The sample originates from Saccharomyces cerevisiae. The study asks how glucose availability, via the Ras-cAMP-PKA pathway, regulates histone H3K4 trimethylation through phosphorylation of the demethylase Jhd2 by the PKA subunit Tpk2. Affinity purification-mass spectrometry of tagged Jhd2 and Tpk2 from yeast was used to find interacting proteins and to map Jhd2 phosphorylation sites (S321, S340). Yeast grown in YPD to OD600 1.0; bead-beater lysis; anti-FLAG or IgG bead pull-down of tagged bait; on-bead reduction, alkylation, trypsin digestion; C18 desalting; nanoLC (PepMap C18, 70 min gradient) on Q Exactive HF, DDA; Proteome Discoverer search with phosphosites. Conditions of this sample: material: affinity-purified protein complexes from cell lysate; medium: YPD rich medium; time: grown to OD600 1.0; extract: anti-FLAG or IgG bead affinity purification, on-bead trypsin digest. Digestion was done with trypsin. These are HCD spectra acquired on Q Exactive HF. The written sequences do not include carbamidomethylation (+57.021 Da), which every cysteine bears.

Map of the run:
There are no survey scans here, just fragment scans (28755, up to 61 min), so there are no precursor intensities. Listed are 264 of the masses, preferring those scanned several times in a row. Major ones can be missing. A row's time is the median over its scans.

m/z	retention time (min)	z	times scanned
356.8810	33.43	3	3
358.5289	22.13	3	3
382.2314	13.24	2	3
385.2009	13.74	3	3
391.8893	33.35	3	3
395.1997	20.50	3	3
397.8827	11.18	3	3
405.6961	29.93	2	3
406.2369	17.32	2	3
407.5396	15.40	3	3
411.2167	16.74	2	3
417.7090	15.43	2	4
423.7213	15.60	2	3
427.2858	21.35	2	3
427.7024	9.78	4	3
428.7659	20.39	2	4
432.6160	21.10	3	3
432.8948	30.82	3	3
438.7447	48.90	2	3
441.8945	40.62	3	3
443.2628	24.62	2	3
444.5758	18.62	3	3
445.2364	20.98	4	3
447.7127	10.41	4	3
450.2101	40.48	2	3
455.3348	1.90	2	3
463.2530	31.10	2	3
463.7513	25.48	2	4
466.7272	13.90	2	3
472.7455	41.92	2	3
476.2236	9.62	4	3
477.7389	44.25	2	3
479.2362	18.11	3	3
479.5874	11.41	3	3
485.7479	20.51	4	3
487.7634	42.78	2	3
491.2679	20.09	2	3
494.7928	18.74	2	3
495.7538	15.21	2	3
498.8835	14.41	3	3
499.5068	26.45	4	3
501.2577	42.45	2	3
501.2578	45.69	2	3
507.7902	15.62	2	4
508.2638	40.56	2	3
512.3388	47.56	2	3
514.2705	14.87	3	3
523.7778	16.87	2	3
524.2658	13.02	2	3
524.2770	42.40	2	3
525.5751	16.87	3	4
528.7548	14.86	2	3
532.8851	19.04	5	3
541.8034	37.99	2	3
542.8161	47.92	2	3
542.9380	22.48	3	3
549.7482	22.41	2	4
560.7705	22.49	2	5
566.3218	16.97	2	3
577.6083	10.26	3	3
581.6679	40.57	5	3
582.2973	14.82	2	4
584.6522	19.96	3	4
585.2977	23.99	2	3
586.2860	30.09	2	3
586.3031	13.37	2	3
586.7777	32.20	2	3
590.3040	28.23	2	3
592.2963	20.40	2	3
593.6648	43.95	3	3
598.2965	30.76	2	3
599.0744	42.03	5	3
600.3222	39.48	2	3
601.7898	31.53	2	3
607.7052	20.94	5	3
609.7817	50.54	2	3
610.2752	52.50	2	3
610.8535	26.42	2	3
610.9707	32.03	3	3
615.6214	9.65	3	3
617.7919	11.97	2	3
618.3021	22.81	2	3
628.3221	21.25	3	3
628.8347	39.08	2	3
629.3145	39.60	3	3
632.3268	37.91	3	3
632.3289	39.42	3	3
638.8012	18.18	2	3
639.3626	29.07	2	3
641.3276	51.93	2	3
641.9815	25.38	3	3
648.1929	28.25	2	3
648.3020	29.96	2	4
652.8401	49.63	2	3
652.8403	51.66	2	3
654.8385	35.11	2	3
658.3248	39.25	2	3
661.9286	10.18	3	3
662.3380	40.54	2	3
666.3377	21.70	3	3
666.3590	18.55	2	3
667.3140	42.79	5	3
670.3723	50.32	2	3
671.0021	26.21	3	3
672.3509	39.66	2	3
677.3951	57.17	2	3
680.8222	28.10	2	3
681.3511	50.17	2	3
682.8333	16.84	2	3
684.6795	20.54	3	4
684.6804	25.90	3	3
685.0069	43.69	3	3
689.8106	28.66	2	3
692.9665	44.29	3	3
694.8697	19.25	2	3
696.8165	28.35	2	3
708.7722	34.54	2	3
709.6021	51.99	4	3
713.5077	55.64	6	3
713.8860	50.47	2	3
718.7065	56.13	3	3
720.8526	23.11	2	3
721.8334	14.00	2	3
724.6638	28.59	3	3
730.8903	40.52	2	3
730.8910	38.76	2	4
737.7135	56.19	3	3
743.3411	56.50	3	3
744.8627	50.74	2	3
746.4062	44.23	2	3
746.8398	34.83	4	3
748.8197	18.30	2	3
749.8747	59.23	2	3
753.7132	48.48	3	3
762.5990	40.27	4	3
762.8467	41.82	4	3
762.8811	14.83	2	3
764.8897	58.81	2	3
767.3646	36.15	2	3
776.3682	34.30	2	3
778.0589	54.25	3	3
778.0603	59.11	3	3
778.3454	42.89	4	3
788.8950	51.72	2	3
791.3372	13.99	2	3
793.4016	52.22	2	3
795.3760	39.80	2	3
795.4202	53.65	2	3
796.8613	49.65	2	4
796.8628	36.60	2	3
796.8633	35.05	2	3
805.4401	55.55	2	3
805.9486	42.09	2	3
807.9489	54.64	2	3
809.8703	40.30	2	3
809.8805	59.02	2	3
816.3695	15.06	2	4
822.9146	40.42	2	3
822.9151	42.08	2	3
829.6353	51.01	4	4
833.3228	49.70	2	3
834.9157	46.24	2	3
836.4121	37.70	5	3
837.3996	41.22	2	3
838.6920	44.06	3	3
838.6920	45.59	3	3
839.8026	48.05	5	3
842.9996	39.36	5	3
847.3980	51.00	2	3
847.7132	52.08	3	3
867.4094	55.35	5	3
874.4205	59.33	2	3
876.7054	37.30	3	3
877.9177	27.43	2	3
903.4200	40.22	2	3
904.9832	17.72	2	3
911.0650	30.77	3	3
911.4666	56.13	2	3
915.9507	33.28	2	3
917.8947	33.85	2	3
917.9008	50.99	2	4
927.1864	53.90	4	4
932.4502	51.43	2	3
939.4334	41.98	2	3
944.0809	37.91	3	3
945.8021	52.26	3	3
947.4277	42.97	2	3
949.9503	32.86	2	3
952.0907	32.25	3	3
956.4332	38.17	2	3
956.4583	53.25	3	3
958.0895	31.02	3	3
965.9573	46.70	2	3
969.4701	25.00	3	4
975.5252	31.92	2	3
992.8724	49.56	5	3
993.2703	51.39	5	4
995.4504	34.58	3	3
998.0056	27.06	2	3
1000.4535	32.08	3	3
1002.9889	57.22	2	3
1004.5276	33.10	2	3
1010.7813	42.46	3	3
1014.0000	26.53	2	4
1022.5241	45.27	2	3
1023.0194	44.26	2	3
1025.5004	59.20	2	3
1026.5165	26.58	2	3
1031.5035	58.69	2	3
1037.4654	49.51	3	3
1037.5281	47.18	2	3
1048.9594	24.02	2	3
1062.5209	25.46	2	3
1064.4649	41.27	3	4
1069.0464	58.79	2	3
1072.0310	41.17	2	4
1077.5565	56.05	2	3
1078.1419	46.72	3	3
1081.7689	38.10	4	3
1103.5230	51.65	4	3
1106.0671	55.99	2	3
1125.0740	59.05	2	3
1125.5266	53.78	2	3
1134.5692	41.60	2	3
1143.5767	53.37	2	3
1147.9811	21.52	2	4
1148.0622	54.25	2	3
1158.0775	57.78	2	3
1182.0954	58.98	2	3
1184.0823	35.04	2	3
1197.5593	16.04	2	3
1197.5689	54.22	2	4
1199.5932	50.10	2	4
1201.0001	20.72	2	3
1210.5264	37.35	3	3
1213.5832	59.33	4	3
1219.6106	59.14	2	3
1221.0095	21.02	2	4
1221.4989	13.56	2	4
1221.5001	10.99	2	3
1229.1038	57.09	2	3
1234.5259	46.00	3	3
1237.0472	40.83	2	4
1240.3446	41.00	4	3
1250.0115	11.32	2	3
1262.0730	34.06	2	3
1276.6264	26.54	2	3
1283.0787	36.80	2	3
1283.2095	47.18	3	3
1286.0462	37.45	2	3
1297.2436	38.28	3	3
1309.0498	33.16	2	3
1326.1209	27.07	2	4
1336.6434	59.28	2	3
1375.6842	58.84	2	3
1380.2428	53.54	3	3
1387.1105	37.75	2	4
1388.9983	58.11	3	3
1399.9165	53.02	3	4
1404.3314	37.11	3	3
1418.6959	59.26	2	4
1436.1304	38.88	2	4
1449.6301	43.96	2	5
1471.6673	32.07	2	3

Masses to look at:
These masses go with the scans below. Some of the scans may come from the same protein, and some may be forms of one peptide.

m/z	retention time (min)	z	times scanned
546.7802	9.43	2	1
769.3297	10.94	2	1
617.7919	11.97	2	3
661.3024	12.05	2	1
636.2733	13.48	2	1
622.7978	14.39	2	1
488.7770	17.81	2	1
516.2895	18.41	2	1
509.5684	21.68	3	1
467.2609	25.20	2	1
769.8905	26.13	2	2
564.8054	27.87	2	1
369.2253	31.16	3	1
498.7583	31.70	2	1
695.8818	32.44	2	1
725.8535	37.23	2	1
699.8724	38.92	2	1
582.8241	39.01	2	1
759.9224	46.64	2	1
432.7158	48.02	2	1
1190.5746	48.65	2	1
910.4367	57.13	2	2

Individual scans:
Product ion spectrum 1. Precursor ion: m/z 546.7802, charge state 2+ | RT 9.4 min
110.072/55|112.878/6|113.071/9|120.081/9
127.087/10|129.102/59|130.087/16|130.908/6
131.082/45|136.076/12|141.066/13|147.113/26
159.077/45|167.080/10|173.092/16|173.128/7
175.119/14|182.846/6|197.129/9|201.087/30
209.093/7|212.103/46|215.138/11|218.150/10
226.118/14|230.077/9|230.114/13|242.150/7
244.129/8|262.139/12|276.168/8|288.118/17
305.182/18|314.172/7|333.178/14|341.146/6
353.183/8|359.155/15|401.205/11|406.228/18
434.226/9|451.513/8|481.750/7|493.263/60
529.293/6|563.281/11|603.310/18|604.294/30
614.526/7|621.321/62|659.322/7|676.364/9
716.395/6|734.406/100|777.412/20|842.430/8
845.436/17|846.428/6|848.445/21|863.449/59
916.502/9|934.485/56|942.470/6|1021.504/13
Marked peaks: y1-H2O = 129.102, y1-NH3 = 130.087, a2 = 131.082, b2-H2O = 141.066, y1 = 147.113, b2 = 159.077, int AE-CO = 173.092, int AE = 201.087, b3-H2O = 212.103, y2 = 218.150, b3 = 230.114, int LQ = 242.150, int SAE = 288.118, y3 = 305.182, int AEL = 314.172, b4-H2O = 341.146, b4 = 359.155, int SAEL = 401.205, y4 = 406.228, y5 = 493.263, y6-H2O = 603.310, y6-NH3 = 604.294, y6 = 621.321, y7-H2O = 716.395, y7 = 734.406, y8-H2O = 845.436, y8-NH3 = 846.428, y8 = 863.449, y9 = 934.485
Candidate peptides:
  ASAELQSTSAK: 0.99
From: Multifunctional protein URA2 (URA2, P07259)

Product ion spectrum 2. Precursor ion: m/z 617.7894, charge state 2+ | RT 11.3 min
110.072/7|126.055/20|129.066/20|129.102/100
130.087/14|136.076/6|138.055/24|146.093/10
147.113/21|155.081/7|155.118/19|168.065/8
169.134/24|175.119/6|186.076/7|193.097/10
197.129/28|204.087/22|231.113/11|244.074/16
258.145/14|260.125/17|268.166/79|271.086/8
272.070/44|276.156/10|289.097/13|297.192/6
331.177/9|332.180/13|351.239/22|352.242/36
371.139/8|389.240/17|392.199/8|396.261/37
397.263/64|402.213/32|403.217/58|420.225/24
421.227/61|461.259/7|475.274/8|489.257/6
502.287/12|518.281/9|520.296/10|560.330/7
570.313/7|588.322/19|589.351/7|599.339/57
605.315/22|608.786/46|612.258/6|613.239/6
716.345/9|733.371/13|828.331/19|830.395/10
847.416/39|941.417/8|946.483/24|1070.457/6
Marked peaks: y1-H2O = 129.102, y1-NH3 = 130.087, y1 = 147.113, y2-H2O = 258.145, b2-H2O = 271.086, b2-NH3 = 272.070, y2 = 276.156, b2 = 289.097, b3-NH3 = 371.139, y3 = 389.240, y4 = 518.281, y5 = 605.315, precursor-H2O²⁺ = 608.786, b5-H2O = 612.258, b5-NH3 = 613.239, y6-NH3 = 716.345, y6 = 733.371, b7-H2O = 828.331, y7-NH3 = 830.395, y7 = 847.416, b8-H2O = 941.417, y8 = 946.483, b9-H2O = 1070.457
Candidate peptides:
  QCVNQSELEK: 0.99
From: Hydroxymethylglutaryl-CoA synthase (ERG13, P54839)

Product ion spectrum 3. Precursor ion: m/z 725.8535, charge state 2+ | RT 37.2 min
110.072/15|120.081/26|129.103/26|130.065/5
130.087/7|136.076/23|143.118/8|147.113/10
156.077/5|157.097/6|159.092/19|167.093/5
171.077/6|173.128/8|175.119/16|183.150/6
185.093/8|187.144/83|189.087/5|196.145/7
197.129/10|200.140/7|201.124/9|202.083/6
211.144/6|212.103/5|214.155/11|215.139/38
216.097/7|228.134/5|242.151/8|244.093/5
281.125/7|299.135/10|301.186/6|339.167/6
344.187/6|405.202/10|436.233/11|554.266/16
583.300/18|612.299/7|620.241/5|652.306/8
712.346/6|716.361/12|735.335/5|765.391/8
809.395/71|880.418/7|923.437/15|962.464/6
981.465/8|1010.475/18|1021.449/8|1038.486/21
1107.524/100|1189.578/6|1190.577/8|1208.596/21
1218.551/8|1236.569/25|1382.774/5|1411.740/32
Marked peaks: imm. F = 120.081, int PS-CO = 157.097, y1 = 175.119, int PS = 185.093, a2 = 187.144, b2-H2O = 197.129, int SN = 202.083, int NP = 212.103, b2 = 215.139, int PSN-H2O = 281.125, int PSN = 299.135, b3 = 344.187, y7²⁺ = 405.202, y4 = 436.233, y10²⁺ = 554.266, y5 = 583.300, y6 = 712.346, y7 = 809.395, y8 = 923.437, y9 = 1010.475, y10 = 1107.524, y11-H2O = 1218.551, y11 = 1236.569
Candidate peptides:
  TIEPSNPEFGFGR: 0.99
From: Sulfite reductase [NADPH] subunit beta (MET5, P47169)

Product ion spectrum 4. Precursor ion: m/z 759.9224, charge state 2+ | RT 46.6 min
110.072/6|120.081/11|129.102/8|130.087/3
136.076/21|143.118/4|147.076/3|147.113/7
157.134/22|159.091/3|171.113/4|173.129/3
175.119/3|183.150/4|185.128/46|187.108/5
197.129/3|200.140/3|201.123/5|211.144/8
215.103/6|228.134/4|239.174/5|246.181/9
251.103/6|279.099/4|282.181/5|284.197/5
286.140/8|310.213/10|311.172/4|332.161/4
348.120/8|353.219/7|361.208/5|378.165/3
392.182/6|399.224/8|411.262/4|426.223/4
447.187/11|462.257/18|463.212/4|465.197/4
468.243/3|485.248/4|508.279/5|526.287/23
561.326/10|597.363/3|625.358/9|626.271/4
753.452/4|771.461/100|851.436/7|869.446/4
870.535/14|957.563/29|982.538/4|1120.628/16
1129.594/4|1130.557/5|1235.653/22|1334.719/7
Marked peaks: y1-H2O = 129.102, y1-NH3 = 130.087, imm. Y = 136.076, int AV-CO = 143.118, y1 = 147.113, a2 = 157.134, int AV = 171.113, int VT-CO = 173.129, int PL-CO = 183.150, b2 = 185.128, int SV = 187.108, int VP = 197.129, int VT = 201.123, int PL = 211.144, int VD = 215.103, y2 = 246.181, int YS = 251.103, int DY = 279.099, b3 = 284.197, int AVD = 286.140, int VPL = 310.213, y3 = 361.208, int VDY = 378.165, b4 = 399.224, int PLVT = 411.262, y4 = 462.257, int VDYS = 465.197, int PLVTN(deam) = 526.287, y5 = 561.326, int PLVTN(deam)V = 625.358, y7-H2O = 753.452, y7 = 771.461, y8 = 870.535, y9 = 957.563, y10 = 1120.628, y11 = 1235.653, y12 = 1334.719
Candidate peptides:
  LAVDYSVPLVTN(deam)VK: 0.99
From: Multifunctional protein URA2 (URA2, P07259)

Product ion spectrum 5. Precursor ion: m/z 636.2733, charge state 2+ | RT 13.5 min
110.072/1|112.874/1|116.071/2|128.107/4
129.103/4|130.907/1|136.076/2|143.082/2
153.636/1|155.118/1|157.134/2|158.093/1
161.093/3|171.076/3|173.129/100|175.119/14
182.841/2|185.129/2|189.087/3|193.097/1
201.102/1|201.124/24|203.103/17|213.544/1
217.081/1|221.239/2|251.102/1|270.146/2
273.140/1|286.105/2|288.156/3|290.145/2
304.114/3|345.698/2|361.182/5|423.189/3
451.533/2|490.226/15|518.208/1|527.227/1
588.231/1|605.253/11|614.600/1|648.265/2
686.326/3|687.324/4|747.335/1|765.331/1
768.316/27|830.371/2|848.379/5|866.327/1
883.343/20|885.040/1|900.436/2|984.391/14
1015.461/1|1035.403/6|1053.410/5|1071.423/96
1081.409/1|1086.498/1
Marked peaks: imm. Y = 136.076, y1-NH3 = 158.093, int ST-CO = 161.093, int ST-H2O = 171.076, a2 = 173.129, y1 = 175.119, int ST = 189.087, b2 = 201.124, int TD = 217.081, b3-H2O = 270.146, int STD-H2O = 286.105, b3 = 288.156, y2 = 290.145, int STD = 304.114, y3 = 361.182, y4 = 490.226, y5-NH3 = 588.231, y5 = 605.253, y6 = 768.316, y7 = 883.343, y8 = 984.391, y9-H2O = 1053.410, y9 = 1071.423
Candidate peptides:
  TVSTDYDEADR: 0.99
From: Multifunctional protein URA2 (URA2, P07259)

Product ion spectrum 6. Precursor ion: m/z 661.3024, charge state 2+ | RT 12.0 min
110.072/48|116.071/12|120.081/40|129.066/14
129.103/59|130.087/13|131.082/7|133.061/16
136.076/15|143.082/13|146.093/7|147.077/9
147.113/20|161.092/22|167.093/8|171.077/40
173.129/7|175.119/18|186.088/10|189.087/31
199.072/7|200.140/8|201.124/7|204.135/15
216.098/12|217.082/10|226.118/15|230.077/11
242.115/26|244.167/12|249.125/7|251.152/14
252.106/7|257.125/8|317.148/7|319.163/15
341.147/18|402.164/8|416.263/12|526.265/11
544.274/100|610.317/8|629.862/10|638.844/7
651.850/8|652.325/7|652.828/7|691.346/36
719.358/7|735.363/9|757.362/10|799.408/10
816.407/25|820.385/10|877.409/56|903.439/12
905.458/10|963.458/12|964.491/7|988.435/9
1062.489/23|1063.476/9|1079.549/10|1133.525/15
Marked peaks: imm. F = 120.081, int AG = 129.066, y1-H2O = 129.103, y1-NH3 = 130.087, y1 = 147.113, a2 = 161.092, b2-H2O = 171.077, int GQ = 186.088, b2 = 189.087, y2 = 204.135, int PQ = 226.118, b3-H2O = 242.115, int AGQ = 257.125, b4 = 317.148, y3 = 319.163, int PQD = 341.147, y5-H2O = 526.265, y5 = 544.274, y6 = 691.346, y7 = 820.385, y8 = 877.409, y9-NH3 = 988.435, y10 = 1062.489, y11 = 1133.525
Candidate peptides:
  STAGQGEFPQDGK: 0.99
From: Sulfite reductase [NADPH] subunit beta (MET5, P47169)

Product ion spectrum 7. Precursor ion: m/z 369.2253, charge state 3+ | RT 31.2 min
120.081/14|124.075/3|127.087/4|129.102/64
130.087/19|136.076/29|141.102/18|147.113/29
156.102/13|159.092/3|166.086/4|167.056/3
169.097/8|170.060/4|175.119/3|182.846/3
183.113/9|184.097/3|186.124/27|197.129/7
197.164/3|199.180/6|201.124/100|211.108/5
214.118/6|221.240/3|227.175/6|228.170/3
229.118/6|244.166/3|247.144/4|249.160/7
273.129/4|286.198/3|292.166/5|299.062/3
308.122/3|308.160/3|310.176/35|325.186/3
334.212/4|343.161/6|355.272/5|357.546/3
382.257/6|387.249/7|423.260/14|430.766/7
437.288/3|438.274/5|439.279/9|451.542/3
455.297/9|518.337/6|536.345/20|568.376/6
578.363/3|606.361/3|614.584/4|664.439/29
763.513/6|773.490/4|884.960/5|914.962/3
Marked peaks: y1-H2O = 129.102, y1-NH3 = 130.087, imm. Y = 136.076, y1 = 147.113, int NV-CO = 186.124, int LI-CO = 199.180, a2 = 201.124, b2-H2O = 211.108, int NV = 214.118, int LI = 227.175, int VK = 228.170, b2 = 229.118, y2-H2O = 292.166, y2 = 310.176, b3 = 343.161, int KLI = 355.272, y6²⁺ = 382.257, y3 = 423.260, y7-NH3²⁺ = 430.766, y7²⁺ = 439.279, int NVKL = 455.297, y4-H2O = 518.337, y4 = 536.345, y5 = 664.439, y6 = 763.513
Candidate peptides:
  VENVKLIYK: 0.99
From: Protein YPR117W (HOB2, Q06116)

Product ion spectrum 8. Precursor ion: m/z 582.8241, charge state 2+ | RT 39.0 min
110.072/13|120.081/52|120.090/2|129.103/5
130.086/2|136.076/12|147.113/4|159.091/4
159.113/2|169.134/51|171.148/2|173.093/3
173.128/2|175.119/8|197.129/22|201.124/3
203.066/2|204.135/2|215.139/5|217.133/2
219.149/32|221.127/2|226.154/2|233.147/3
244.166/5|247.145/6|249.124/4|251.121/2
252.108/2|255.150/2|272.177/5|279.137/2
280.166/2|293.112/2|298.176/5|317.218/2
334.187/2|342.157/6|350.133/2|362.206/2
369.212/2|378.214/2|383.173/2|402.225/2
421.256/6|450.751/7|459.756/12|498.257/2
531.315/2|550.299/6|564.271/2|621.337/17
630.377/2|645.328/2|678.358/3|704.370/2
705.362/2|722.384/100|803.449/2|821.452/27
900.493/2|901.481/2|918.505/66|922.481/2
Marked peaks: imm. F = 120.081, int VP-CO = 169.134, int TA = 173.093, int VT-CO = 173.128, y1 = 175.119, int VP = 197.129, int VT = 201.124, a2 = 219.149, b2 = 247.145, int PVT-H2O = 280.166, int PVT = 298.176, int PVTA = 369.212, y7-H2O²⁺ = 402.225, y3 = 421.256, y8-H2O²⁺ = 450.751, y8²⁺ = 459.756, int PVTAE = 498.257, y4 = 550.299, y5 = 621.337, int PVTAEF = 645.328, y6-H2O = 704.370, y6-NH3 = 705.362, y6 = 722.384, y7-H2O = 803.449, y7 = 821.452, y8-H2O = 900.493, y8-NH3 = 901.481, y8 = 918.505
Candidate peptides:
  FVPVTAEFVR: 0.99
From: Multifunctional protein URA2 (URA2, P07259)

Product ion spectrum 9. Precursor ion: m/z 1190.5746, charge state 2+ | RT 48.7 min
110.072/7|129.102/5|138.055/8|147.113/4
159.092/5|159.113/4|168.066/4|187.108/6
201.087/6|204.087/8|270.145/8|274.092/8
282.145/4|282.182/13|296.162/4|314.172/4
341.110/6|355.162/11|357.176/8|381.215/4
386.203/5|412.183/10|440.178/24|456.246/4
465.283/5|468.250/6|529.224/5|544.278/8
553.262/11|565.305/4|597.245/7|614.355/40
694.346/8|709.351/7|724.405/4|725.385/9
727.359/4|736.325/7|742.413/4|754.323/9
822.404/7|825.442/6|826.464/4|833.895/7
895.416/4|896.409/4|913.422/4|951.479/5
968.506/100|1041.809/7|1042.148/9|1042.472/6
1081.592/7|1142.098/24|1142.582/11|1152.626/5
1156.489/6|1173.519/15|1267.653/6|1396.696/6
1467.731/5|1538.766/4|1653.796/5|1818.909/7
Marked peaks: y1-H2O = 129.102, y1 = 147.113, b2 = 201.087, int AIP = 282.182, b3-H2O = 296.162, b3 = 314.172, int PEQ = 355.162, y3-H2O = 386.203, b6-NH3 = 597.245, y5 = 614.355, int PEQPLE = 694.346, b7-H2O = 709.351, y6-H2O = 724.405, y6-NH3 = 725.385, b7 = 727.359, y6 = 742.413, b9-H2O = 895.416, b9-NH3 = 896.409, b9 = 913.422, y8-NH3 = 951.479, y8 = 968.506, y9 = 1081.592, y10 = 1152.626, y11 = 1267.653, y12 = 1396.696, y13 = 1467.731, y14 = 1538.766, y15 = 1653.796
Candidate peptides:
  EAIADNLDAAEDAIPEQPLEQK: 0.99
From: Multifunctional protein URA2 (URA2, P07259)

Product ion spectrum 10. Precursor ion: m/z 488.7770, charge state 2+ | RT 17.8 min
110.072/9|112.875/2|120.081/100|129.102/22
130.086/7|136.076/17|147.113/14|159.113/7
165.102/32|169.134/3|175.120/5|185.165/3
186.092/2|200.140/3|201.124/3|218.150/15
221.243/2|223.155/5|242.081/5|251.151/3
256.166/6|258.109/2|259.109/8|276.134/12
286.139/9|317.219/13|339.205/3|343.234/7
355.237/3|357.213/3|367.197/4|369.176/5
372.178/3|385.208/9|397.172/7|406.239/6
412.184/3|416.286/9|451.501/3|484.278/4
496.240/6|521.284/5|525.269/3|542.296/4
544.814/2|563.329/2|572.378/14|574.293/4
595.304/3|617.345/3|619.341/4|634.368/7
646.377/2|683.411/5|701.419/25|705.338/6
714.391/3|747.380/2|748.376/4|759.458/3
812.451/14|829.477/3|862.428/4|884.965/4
Marked peaks: imm. F = 120.081, y1-H2O = 129.102, y1-NH3 = 130.086, y1 = 147.113, y2-H2O = 200.140, y2-NH3 = 201.124, y2 = 218.150, int GVV = 256.166, int QE = 258.109, b2-NH3 = 259.109, b2 = 276.134, int EGV = 286.139, y3 = 317.219, int GVVV = 355.237, int EGVV = 385.208, y8-H2O²⁺ = 406.239, y4 = 416.286, y6 = 572.378, y7-H2O = 683.411, y7 = 701.419, y8-NH3 = 812.451, y8 = 829.477
Candidate peptides:
  FQEGVVVAK: 0.99
From: Small ribosomal subunit protein eS10A (RPS10A, Q08745) (or a close relative)

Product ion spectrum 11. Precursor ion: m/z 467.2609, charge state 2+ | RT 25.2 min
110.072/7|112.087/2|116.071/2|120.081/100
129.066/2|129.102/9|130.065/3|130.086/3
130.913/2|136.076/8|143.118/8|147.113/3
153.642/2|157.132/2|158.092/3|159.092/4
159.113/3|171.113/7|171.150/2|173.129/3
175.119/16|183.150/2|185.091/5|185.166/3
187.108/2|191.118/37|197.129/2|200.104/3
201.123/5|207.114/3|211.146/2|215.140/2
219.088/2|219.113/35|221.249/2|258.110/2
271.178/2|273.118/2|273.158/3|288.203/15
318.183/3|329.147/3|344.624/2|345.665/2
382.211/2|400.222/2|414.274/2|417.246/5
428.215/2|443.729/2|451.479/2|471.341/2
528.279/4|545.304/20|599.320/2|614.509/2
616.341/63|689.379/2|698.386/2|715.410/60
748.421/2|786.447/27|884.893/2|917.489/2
Marked peaks: imm. R-NH3 = 112.087, imm. F = 120.081, int AV-CO = 143.118, y1-NH3 = 158.092, int AV = 171.113, y1 = 175.119, a2 = 191.118, int AQ = 200.104, b2 = 219.113, int QE = 258.110, y2-NH3 = 271.178, y4²⁺ = 273.158, y2 = 288.203, b3 = 318.183, int AQE = 329.147, y3-NH3 = 400.222, y3 = 417.246, int VAQE = 428.215, y4-NH3 = 528.279, y4 = 545.304, y5-NH3 = 599.320, y5 = 616.341, y6-NH3 = 698.386, y6 = 715.410, y7 = 786.447
Candidate peptides:
  FAVAQELR: 0.99
From: Multifunctional protein URA2 (URA2, P07259)

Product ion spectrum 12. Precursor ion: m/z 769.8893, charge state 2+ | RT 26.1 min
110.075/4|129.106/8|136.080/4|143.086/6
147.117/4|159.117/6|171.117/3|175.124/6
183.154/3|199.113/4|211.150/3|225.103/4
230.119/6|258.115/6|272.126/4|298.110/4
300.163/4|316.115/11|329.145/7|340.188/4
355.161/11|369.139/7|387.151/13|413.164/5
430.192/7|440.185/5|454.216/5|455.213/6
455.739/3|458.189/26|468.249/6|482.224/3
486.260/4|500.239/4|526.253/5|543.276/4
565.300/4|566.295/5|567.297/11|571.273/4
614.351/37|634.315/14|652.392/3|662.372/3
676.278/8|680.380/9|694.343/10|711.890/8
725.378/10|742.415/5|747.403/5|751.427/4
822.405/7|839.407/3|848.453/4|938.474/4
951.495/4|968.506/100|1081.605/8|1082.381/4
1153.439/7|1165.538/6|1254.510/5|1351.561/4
Relative to scan 9, this peptide measures about 841.37 Da lighter. Recurring here: scan 9's y5, y6 and y8.
Marked peaks: b3 = 272.126, int AED = 316.115, int IPE = 340.188, int PEQ = 355.161, b4-H2O = 369.139, b4 = 387.151, a5 = 430.192, b5 = 458.189, int IPEQ = 468.249, a6 = 543.276, int PEQPL = 565.300, b6 = 571.273, y5 = 614.351, int PEQPLE = 694.343, y6-NH3 = 725.378, y6 = 742.415, y8 = 968.506
Candidate peptides:
  AAEDAIPEQPLEQK: 0.90
From: Multifunctional protein URA2 (URA2, P07259)

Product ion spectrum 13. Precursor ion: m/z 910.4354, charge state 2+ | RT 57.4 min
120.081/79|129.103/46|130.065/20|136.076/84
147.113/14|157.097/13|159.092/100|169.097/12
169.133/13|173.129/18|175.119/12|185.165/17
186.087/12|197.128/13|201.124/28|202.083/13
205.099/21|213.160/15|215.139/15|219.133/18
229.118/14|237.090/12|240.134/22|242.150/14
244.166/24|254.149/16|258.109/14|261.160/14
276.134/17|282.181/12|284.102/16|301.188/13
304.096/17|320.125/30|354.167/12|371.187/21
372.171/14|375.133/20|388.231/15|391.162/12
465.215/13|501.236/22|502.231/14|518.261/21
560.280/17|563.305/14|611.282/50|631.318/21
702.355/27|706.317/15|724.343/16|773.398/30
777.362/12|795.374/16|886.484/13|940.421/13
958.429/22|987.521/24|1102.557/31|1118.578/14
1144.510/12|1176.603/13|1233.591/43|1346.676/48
Marked peaks: y1 = 175.119, b3 = 304.096, b4 = 375.133, y3 = 388.231, y5 = 560.280, y6 = 631.318, y7 = 702.355, y8 = 773.398, y9 = 886.484, y10 = 987.521, y11 = 1102.557, y12 = 1233.591, y13 = 1346.676
Candidate peptides:
  GMN(deam)AVLMDTLAAAGDVNR: 0.98
From: Sulfite reductase [NADPH] subunit beta (MET5, P47169)

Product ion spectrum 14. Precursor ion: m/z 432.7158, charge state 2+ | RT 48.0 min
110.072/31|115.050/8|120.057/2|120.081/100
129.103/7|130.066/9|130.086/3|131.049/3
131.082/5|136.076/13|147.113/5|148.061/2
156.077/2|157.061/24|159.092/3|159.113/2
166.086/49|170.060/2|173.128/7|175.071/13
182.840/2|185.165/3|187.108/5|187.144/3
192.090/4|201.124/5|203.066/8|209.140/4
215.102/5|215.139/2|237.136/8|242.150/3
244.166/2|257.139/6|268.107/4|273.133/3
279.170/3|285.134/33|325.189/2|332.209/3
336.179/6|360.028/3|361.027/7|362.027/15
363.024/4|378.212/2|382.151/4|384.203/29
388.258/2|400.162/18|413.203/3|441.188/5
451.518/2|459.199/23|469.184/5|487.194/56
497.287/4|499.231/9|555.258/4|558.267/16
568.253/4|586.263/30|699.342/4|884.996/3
Marked peaks: imm. H = 110.072, imm. F = 120.081, y1 = 166.086, a2 = 175.071, b2 = 203.066, int HV-CO = 209.140, int HV = 237.136, int FH-CO = 257.139, y2 = 279.170, int FH = 285.134, int FHV = 384.203, int DFH = 400.162, a4 = 459.199, b4-H2O = 469.184, b4 = 487.194, y4-H2O = 497.287, int DFHV = 499.231, a5 = 558.267, b5-H2O = 568.253, b5 = 586.263, b6 = 699.342
Candidate peptides:
  SDFHVLF: 0.85
  none of these: 0.15
From: Multifunctional protein URA2 (URA2, P07259)

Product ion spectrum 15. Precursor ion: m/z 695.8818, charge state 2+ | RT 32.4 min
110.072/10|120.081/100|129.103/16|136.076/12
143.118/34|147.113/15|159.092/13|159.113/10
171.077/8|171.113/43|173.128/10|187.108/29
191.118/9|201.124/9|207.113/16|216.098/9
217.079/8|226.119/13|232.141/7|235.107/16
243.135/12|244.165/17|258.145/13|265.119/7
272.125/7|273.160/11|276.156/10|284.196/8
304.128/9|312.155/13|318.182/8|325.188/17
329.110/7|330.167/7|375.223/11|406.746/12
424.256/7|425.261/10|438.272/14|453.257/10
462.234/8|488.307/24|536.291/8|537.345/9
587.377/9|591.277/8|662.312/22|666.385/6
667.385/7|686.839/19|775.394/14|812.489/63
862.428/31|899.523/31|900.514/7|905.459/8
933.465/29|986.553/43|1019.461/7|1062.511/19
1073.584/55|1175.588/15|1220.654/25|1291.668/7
Marked peaks: imm. F = 120.081, y1-H2O = 129.103, a2 = 143.118, y1 = 147.113, b2 = 171.113, int FS-CO = 207.113, int PQ = 226.119, int FS = 235.107, y2-H2O = 258.145, int SSP = 272.125, y2 = 276.156, b3 = 318.182, int PQV = 325.188, y3 = 375.223, y7²⁺ = 406.746, int PQVL = 438.272, y4 = 488.307, y5 = 587.377, int PQVLVE = 666.385, y7 = 812.489, y8 = 899.523, y9 = 986.553, y10 = 1073.584, y11 = 1220.654
Candidate peptides:
  VAFSSSPQVLVEK: 0.99
From: Multifunctional protein URA2 (URA2, P07259)

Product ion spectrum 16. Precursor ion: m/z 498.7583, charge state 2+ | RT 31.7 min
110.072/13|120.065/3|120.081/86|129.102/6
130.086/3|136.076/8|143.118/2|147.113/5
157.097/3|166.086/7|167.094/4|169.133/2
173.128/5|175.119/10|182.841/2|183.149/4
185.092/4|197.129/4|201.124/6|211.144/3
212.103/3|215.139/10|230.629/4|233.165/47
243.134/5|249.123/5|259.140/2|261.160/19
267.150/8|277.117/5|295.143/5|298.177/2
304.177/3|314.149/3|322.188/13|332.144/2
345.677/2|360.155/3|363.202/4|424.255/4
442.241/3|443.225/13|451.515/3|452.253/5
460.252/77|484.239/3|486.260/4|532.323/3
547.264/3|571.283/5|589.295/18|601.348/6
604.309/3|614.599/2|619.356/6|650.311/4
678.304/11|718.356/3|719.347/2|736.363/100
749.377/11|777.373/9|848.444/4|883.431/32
Marked peaks: imm. F = 120.081, int PS-CO = 157.097, y1 = 175.119, int PS = 185.092, y4²⁺ = 230.629, a2 = 233.165, int FE-CO = 249.123, y2-NH3 = 259.140, b2 = 261.160, int FF-CO = 267.150, int FE = 277.117, int FF = 295.143, y3 = 363.202, y4-H2O = 442.241, y4-NH3 = 443.225, y4 = 460.252, y5-H2O = 571.283, y5 = 589.295, y6-H2O = 718.356, y6 = 736.363, y7 = 883.431
Candidate peptides:
  IFFEPSTR: 0.90
From: Multifunctional protein URA2 (URA2, P07259)

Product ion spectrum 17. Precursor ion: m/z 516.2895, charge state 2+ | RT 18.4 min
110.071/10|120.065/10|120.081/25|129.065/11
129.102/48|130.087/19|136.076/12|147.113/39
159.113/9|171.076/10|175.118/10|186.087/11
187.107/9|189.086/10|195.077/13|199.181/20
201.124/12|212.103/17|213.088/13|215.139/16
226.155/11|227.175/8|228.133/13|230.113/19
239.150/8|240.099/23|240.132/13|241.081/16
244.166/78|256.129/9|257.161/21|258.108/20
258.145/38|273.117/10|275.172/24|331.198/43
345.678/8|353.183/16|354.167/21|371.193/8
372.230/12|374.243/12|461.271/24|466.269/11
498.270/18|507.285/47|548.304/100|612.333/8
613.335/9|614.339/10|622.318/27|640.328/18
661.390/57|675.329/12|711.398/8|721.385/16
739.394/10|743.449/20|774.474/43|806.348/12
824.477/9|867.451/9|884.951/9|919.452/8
Marked peaks: y1-H2O = 129.102, y1-NH3 = 130.087, y1 = 147.113, int SV-CO = 159.113, int SV = 187.107, int LL-CO = 199.181, int LS = 201.124, int LL = 227.175, int VQ = 228.133, a2 = 230.113, b2-H2O = 240.099, b2-NH3 = 241.081, y2-H2O = 257.161, b2 = 258.108, y2-NH3 = 258.145, y2 = 275.172, y6²⁺ = 331.198, b3-H2O = 353.183, b3-NH3 = 354.167, b3 = 371.193, y3 = 374.243, y4 = 461.271, b4-H2O = 466.269, precursor-H2O²⁺ = 507.285, y5 = 548.304, b6-H2O = 640.328, y6 = 661.390, b7-H2O = 739.394, y7 = 774.474, b8-H2O = 867.451
Candidate peptides:
  QELLSSVQK: 0.99
From: Multifunctional protein URA2 (URA2, P07259)

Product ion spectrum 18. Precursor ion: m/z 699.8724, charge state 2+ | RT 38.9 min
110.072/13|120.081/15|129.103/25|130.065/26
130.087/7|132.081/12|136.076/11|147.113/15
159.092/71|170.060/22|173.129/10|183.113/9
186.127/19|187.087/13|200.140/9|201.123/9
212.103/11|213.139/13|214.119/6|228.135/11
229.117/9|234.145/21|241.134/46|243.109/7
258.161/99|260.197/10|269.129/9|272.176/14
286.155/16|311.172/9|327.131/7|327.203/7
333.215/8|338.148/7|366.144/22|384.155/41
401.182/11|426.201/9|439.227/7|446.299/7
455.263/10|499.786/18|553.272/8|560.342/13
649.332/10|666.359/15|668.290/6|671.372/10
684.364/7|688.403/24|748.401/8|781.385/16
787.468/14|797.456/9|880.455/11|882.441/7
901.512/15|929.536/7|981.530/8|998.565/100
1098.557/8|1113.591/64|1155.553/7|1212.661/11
Marked peaks: y1-H2O = 129.103, y1-NH3 = 130.087, y1 = 147.113, imm. W = 159.092, int VQ-CO = 200.140, int PN = 212.103, int NV = 214.119, int VQ = 228.135, y2 = 234.145, int QN = 243.109, a2 = 258.161, b2 = 286.155, int PNV = 311.172, int DPN = 327.131, int NLV = 327.203, y3 = 333.215, b3 = 401.182, int VDPN = 426.201, y4 = 446.299, int VQNL = 455.263, y9²⁺ = 499.786, int PNVQN = 553.272, y5 = 560.342, int PNVQNL = 666.359, y6-NH3 = 671.372, y6 = 688.403, y7 = 787.468, y8 = 901.512, y9-NH3 = 981.530, y9 = 998.565, y10 = 1113.591, y11 = 1212.661
Candidate peptides:
  WVDPNVQNLVSK: 0.99
From: Multifunctional protein URA2 (URA2, P07259)

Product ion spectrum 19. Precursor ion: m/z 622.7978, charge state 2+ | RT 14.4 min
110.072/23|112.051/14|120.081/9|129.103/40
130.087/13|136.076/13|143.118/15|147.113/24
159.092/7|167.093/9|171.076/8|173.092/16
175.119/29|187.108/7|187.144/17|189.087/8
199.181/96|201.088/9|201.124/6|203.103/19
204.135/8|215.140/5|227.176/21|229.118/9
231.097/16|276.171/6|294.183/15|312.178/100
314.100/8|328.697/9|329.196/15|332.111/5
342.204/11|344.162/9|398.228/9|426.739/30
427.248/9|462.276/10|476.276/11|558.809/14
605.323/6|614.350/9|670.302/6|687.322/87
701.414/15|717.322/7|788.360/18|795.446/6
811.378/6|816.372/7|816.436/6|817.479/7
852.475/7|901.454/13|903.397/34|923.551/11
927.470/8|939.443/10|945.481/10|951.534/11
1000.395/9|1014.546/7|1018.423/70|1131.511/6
Marked peaks: imm. H = 110.072, imm. Y = 136.076, y1 = 175.119, a2 = 199.181, int ID-CO = 201.124, b2 = 227.176, int ID = 229.118, y2 = 312.178, int DSE-H2O = 314.100, int DSE = 332.111, b3 = 342.204, y5²⁺ = 344.162, y5 = 687.322, y6 = 816.372, y7 = 903.397, y8 = 1018.423, y9 = 1131.511
Candidate peptides:
  LIDSEPYDHR: 0.99
From: Sulfite reductase [NADPH] subunit beta (MET5, P47169)

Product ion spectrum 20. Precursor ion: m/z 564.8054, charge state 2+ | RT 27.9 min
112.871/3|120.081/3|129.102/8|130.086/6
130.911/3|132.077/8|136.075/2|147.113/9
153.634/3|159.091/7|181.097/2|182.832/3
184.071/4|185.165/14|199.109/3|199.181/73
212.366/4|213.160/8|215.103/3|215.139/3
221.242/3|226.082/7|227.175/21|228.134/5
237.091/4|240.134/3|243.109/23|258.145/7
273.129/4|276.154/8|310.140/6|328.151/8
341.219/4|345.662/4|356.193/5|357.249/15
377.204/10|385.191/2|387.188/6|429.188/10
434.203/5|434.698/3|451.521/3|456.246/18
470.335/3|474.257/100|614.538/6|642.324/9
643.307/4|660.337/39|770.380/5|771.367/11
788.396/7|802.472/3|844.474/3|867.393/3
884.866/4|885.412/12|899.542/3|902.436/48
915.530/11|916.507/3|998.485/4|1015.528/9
Marked peaks: y1-H2O = 129.102, y1-NH3 = 130.086, y1 = 147.113, imm. W = 159.091, int PT-H2O = 181.097, int PT = 199.109, a2 = 199.181, b2 = 227.175, int LN = 228.134, int NQ = 243.109, y2-H2O = 258.145, y2 = 276.154, int PTE-H2O = 310.140, int PTE = 328.151, b3 = 341.219, int LNQ = 356.193, y3 = 377.204, int WPT = 385.191, int NQW = 429.188, y4-H2O = 456.246, y4 = 474.257, y5-H2O = 642.324, y5-NH3 = 643.307, y5 = 660.337, y6-H2O = 770.380, y6-NH3 = 771.367, y6 = 788.396, y7-NH3 = 885.412, y7 = 902.436, y8-NH3 = 998.485, y8 = 1015.528
Candidate peptides:
  LLNQWPTEK: 0.99
From: Multifunctional protein URA2 (URA2, P07259)

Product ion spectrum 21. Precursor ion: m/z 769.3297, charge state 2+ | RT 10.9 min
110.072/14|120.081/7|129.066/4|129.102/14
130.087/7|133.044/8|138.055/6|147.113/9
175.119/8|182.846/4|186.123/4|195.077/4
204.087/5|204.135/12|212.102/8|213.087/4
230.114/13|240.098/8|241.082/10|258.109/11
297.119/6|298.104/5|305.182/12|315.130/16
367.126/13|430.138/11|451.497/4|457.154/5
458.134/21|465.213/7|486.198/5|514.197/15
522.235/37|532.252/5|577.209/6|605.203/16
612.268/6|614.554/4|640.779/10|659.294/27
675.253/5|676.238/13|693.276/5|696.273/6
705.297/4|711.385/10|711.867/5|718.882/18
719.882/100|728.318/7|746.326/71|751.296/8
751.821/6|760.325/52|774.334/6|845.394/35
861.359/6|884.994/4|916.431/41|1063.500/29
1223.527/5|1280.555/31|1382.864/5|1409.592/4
Marked peaks: imm. H = 110.072, imm. F = 120.081, y1-H2O = 129.102, y1-NH3 = 130.087, imm. C(cam) = 133.044, y1 = 147.113, y2-H2O = 186.123, y2 = 204.135, a2 = 230.114, b2-H2O = 240.098, b2-NH3 = 241.082, b2 = 258.109, b3-H2O = 297.119, b3-NH3 = 298.104, y3 = 305.182, b3 = 315.130, b4-H2O = 457.154, b4-NH3 = 458.134, y4 = 465.213, y5 = 522.235, y10²⁺ = 532.252, b5-NH3 = 605.203, y11²⁺ = 612.268, y12²⁺ = 640.779, y6 = 659.294, b6-H2O = 675.253, b6-NH3 = 676.238, b13²⁺ = 696.273, y13²⁺ = 705.297, y7-H2O = 728.318, y7 = 746.326, precursor-H2O²⁺ = 760.325, b7-H2O = 774.334, y8 = 845.394, b8-H2O = 861.359, y9 = 916.431, y10 = 1063.500, y11 = 1223.527, y12 = 1280.555, y13 = 1409.592
Candidate peptides:
  QEGCFAVSHGCTGK: 0.99
From: Argininosuccinate synthase (ARG1, P22768)

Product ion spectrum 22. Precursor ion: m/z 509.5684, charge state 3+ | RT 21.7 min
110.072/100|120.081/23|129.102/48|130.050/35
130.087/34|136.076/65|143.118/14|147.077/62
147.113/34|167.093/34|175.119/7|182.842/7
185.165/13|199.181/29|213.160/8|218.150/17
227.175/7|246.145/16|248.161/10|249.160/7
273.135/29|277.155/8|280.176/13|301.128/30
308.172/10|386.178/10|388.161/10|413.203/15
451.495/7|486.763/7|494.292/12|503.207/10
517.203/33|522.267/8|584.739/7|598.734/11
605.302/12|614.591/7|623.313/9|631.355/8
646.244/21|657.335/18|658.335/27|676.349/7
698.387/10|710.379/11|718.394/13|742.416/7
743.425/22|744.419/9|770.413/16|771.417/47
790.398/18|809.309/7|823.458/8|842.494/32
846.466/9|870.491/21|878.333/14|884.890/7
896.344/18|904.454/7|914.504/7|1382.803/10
Marked peaks: imm. H = 110.072, y1-H2O = 129.102, y1-NH3 = 130.087, imm. Y = 136.076, y1 = 147.113, y2 = 218.150, a2 = 273.135, b2 = 301.128, int YSH = 388.161, y4 = 494.292, b4 = 517.203, b9²⁺ = 598.734, y5 = 631.355, b5 = 646.244, y6 = 718.394, b6 = 809.309, b7-H2O = 878.333, b7 = 896.344
Candidate peptides:
  HYTDEYSHYLAK: 0.99
From: Multifunctional protein URA2 (URA2, P07259)

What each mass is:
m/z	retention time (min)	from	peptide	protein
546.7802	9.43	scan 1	ASAELQSTSAK	URA2
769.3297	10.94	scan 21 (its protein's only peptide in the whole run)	QEGCFAVSHGCTGK	ARG1 (rests on one peptide)
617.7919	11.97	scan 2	QCVNQSELEK	ERG13
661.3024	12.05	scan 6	STAGQGEFPQDGK	MET5
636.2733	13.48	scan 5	TVSTDYDEADR	URA2
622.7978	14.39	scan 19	LIDSEPYDHR	MET5
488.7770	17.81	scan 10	FQEGVVVAK	RPS10A (or a close relative)
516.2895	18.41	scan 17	QELLSSVQK	URA2
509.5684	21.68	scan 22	HYTDEYSHYLAK	URA2
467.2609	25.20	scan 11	FAVAQELR	URA2
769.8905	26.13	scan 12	AAEDAIPEQPLEQK	URA2
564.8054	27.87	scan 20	LLNQWPTEK	URA2
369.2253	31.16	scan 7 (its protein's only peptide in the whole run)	VENVKLIYK	HOB2 (rests on one peptide)
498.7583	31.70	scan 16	IFFEPSTR	URA2
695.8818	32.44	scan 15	VAFSSSPQVLVEK	URA2
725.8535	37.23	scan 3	TIEPSNPEFGFGR	MET5
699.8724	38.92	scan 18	WVDPNVQNLVSK	URA2
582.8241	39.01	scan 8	FVPVTAEFVR	URA2
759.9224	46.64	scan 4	LAVDYSVPLVTN(deam)VK	URA2
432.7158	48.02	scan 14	SDFHVLF	URA2
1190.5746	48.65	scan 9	EAIADNLDAAEDAIPEQPLEQK	URA2
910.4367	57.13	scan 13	GMN(deam)AVLMDTLAAAGDVNR	MET5

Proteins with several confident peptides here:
- Scans 1, 4, 5, 8, 9, 11, 12, 14, 15, 16, 17, 18, 20 and 22: 14 peptides of Multifunctional protein URA2 (URA2, P07259). These scans cover residues 113-124, 187-198, 497-506, 623-635, 1025-1035, 1374-1382, 1463-1476, 1619-1627, 1843-1853, 1861-1882, 1922-1935 and 1955-1962 of its 2214 residues.
- Scans 3, 6, 13 and 19: 4 peptides of Sulfite reductase [NADPH] subunit beta (MET5, P47169). These scans cover residues 372-384, 508-517, 735-747 and 967-984 of its 1442 residues.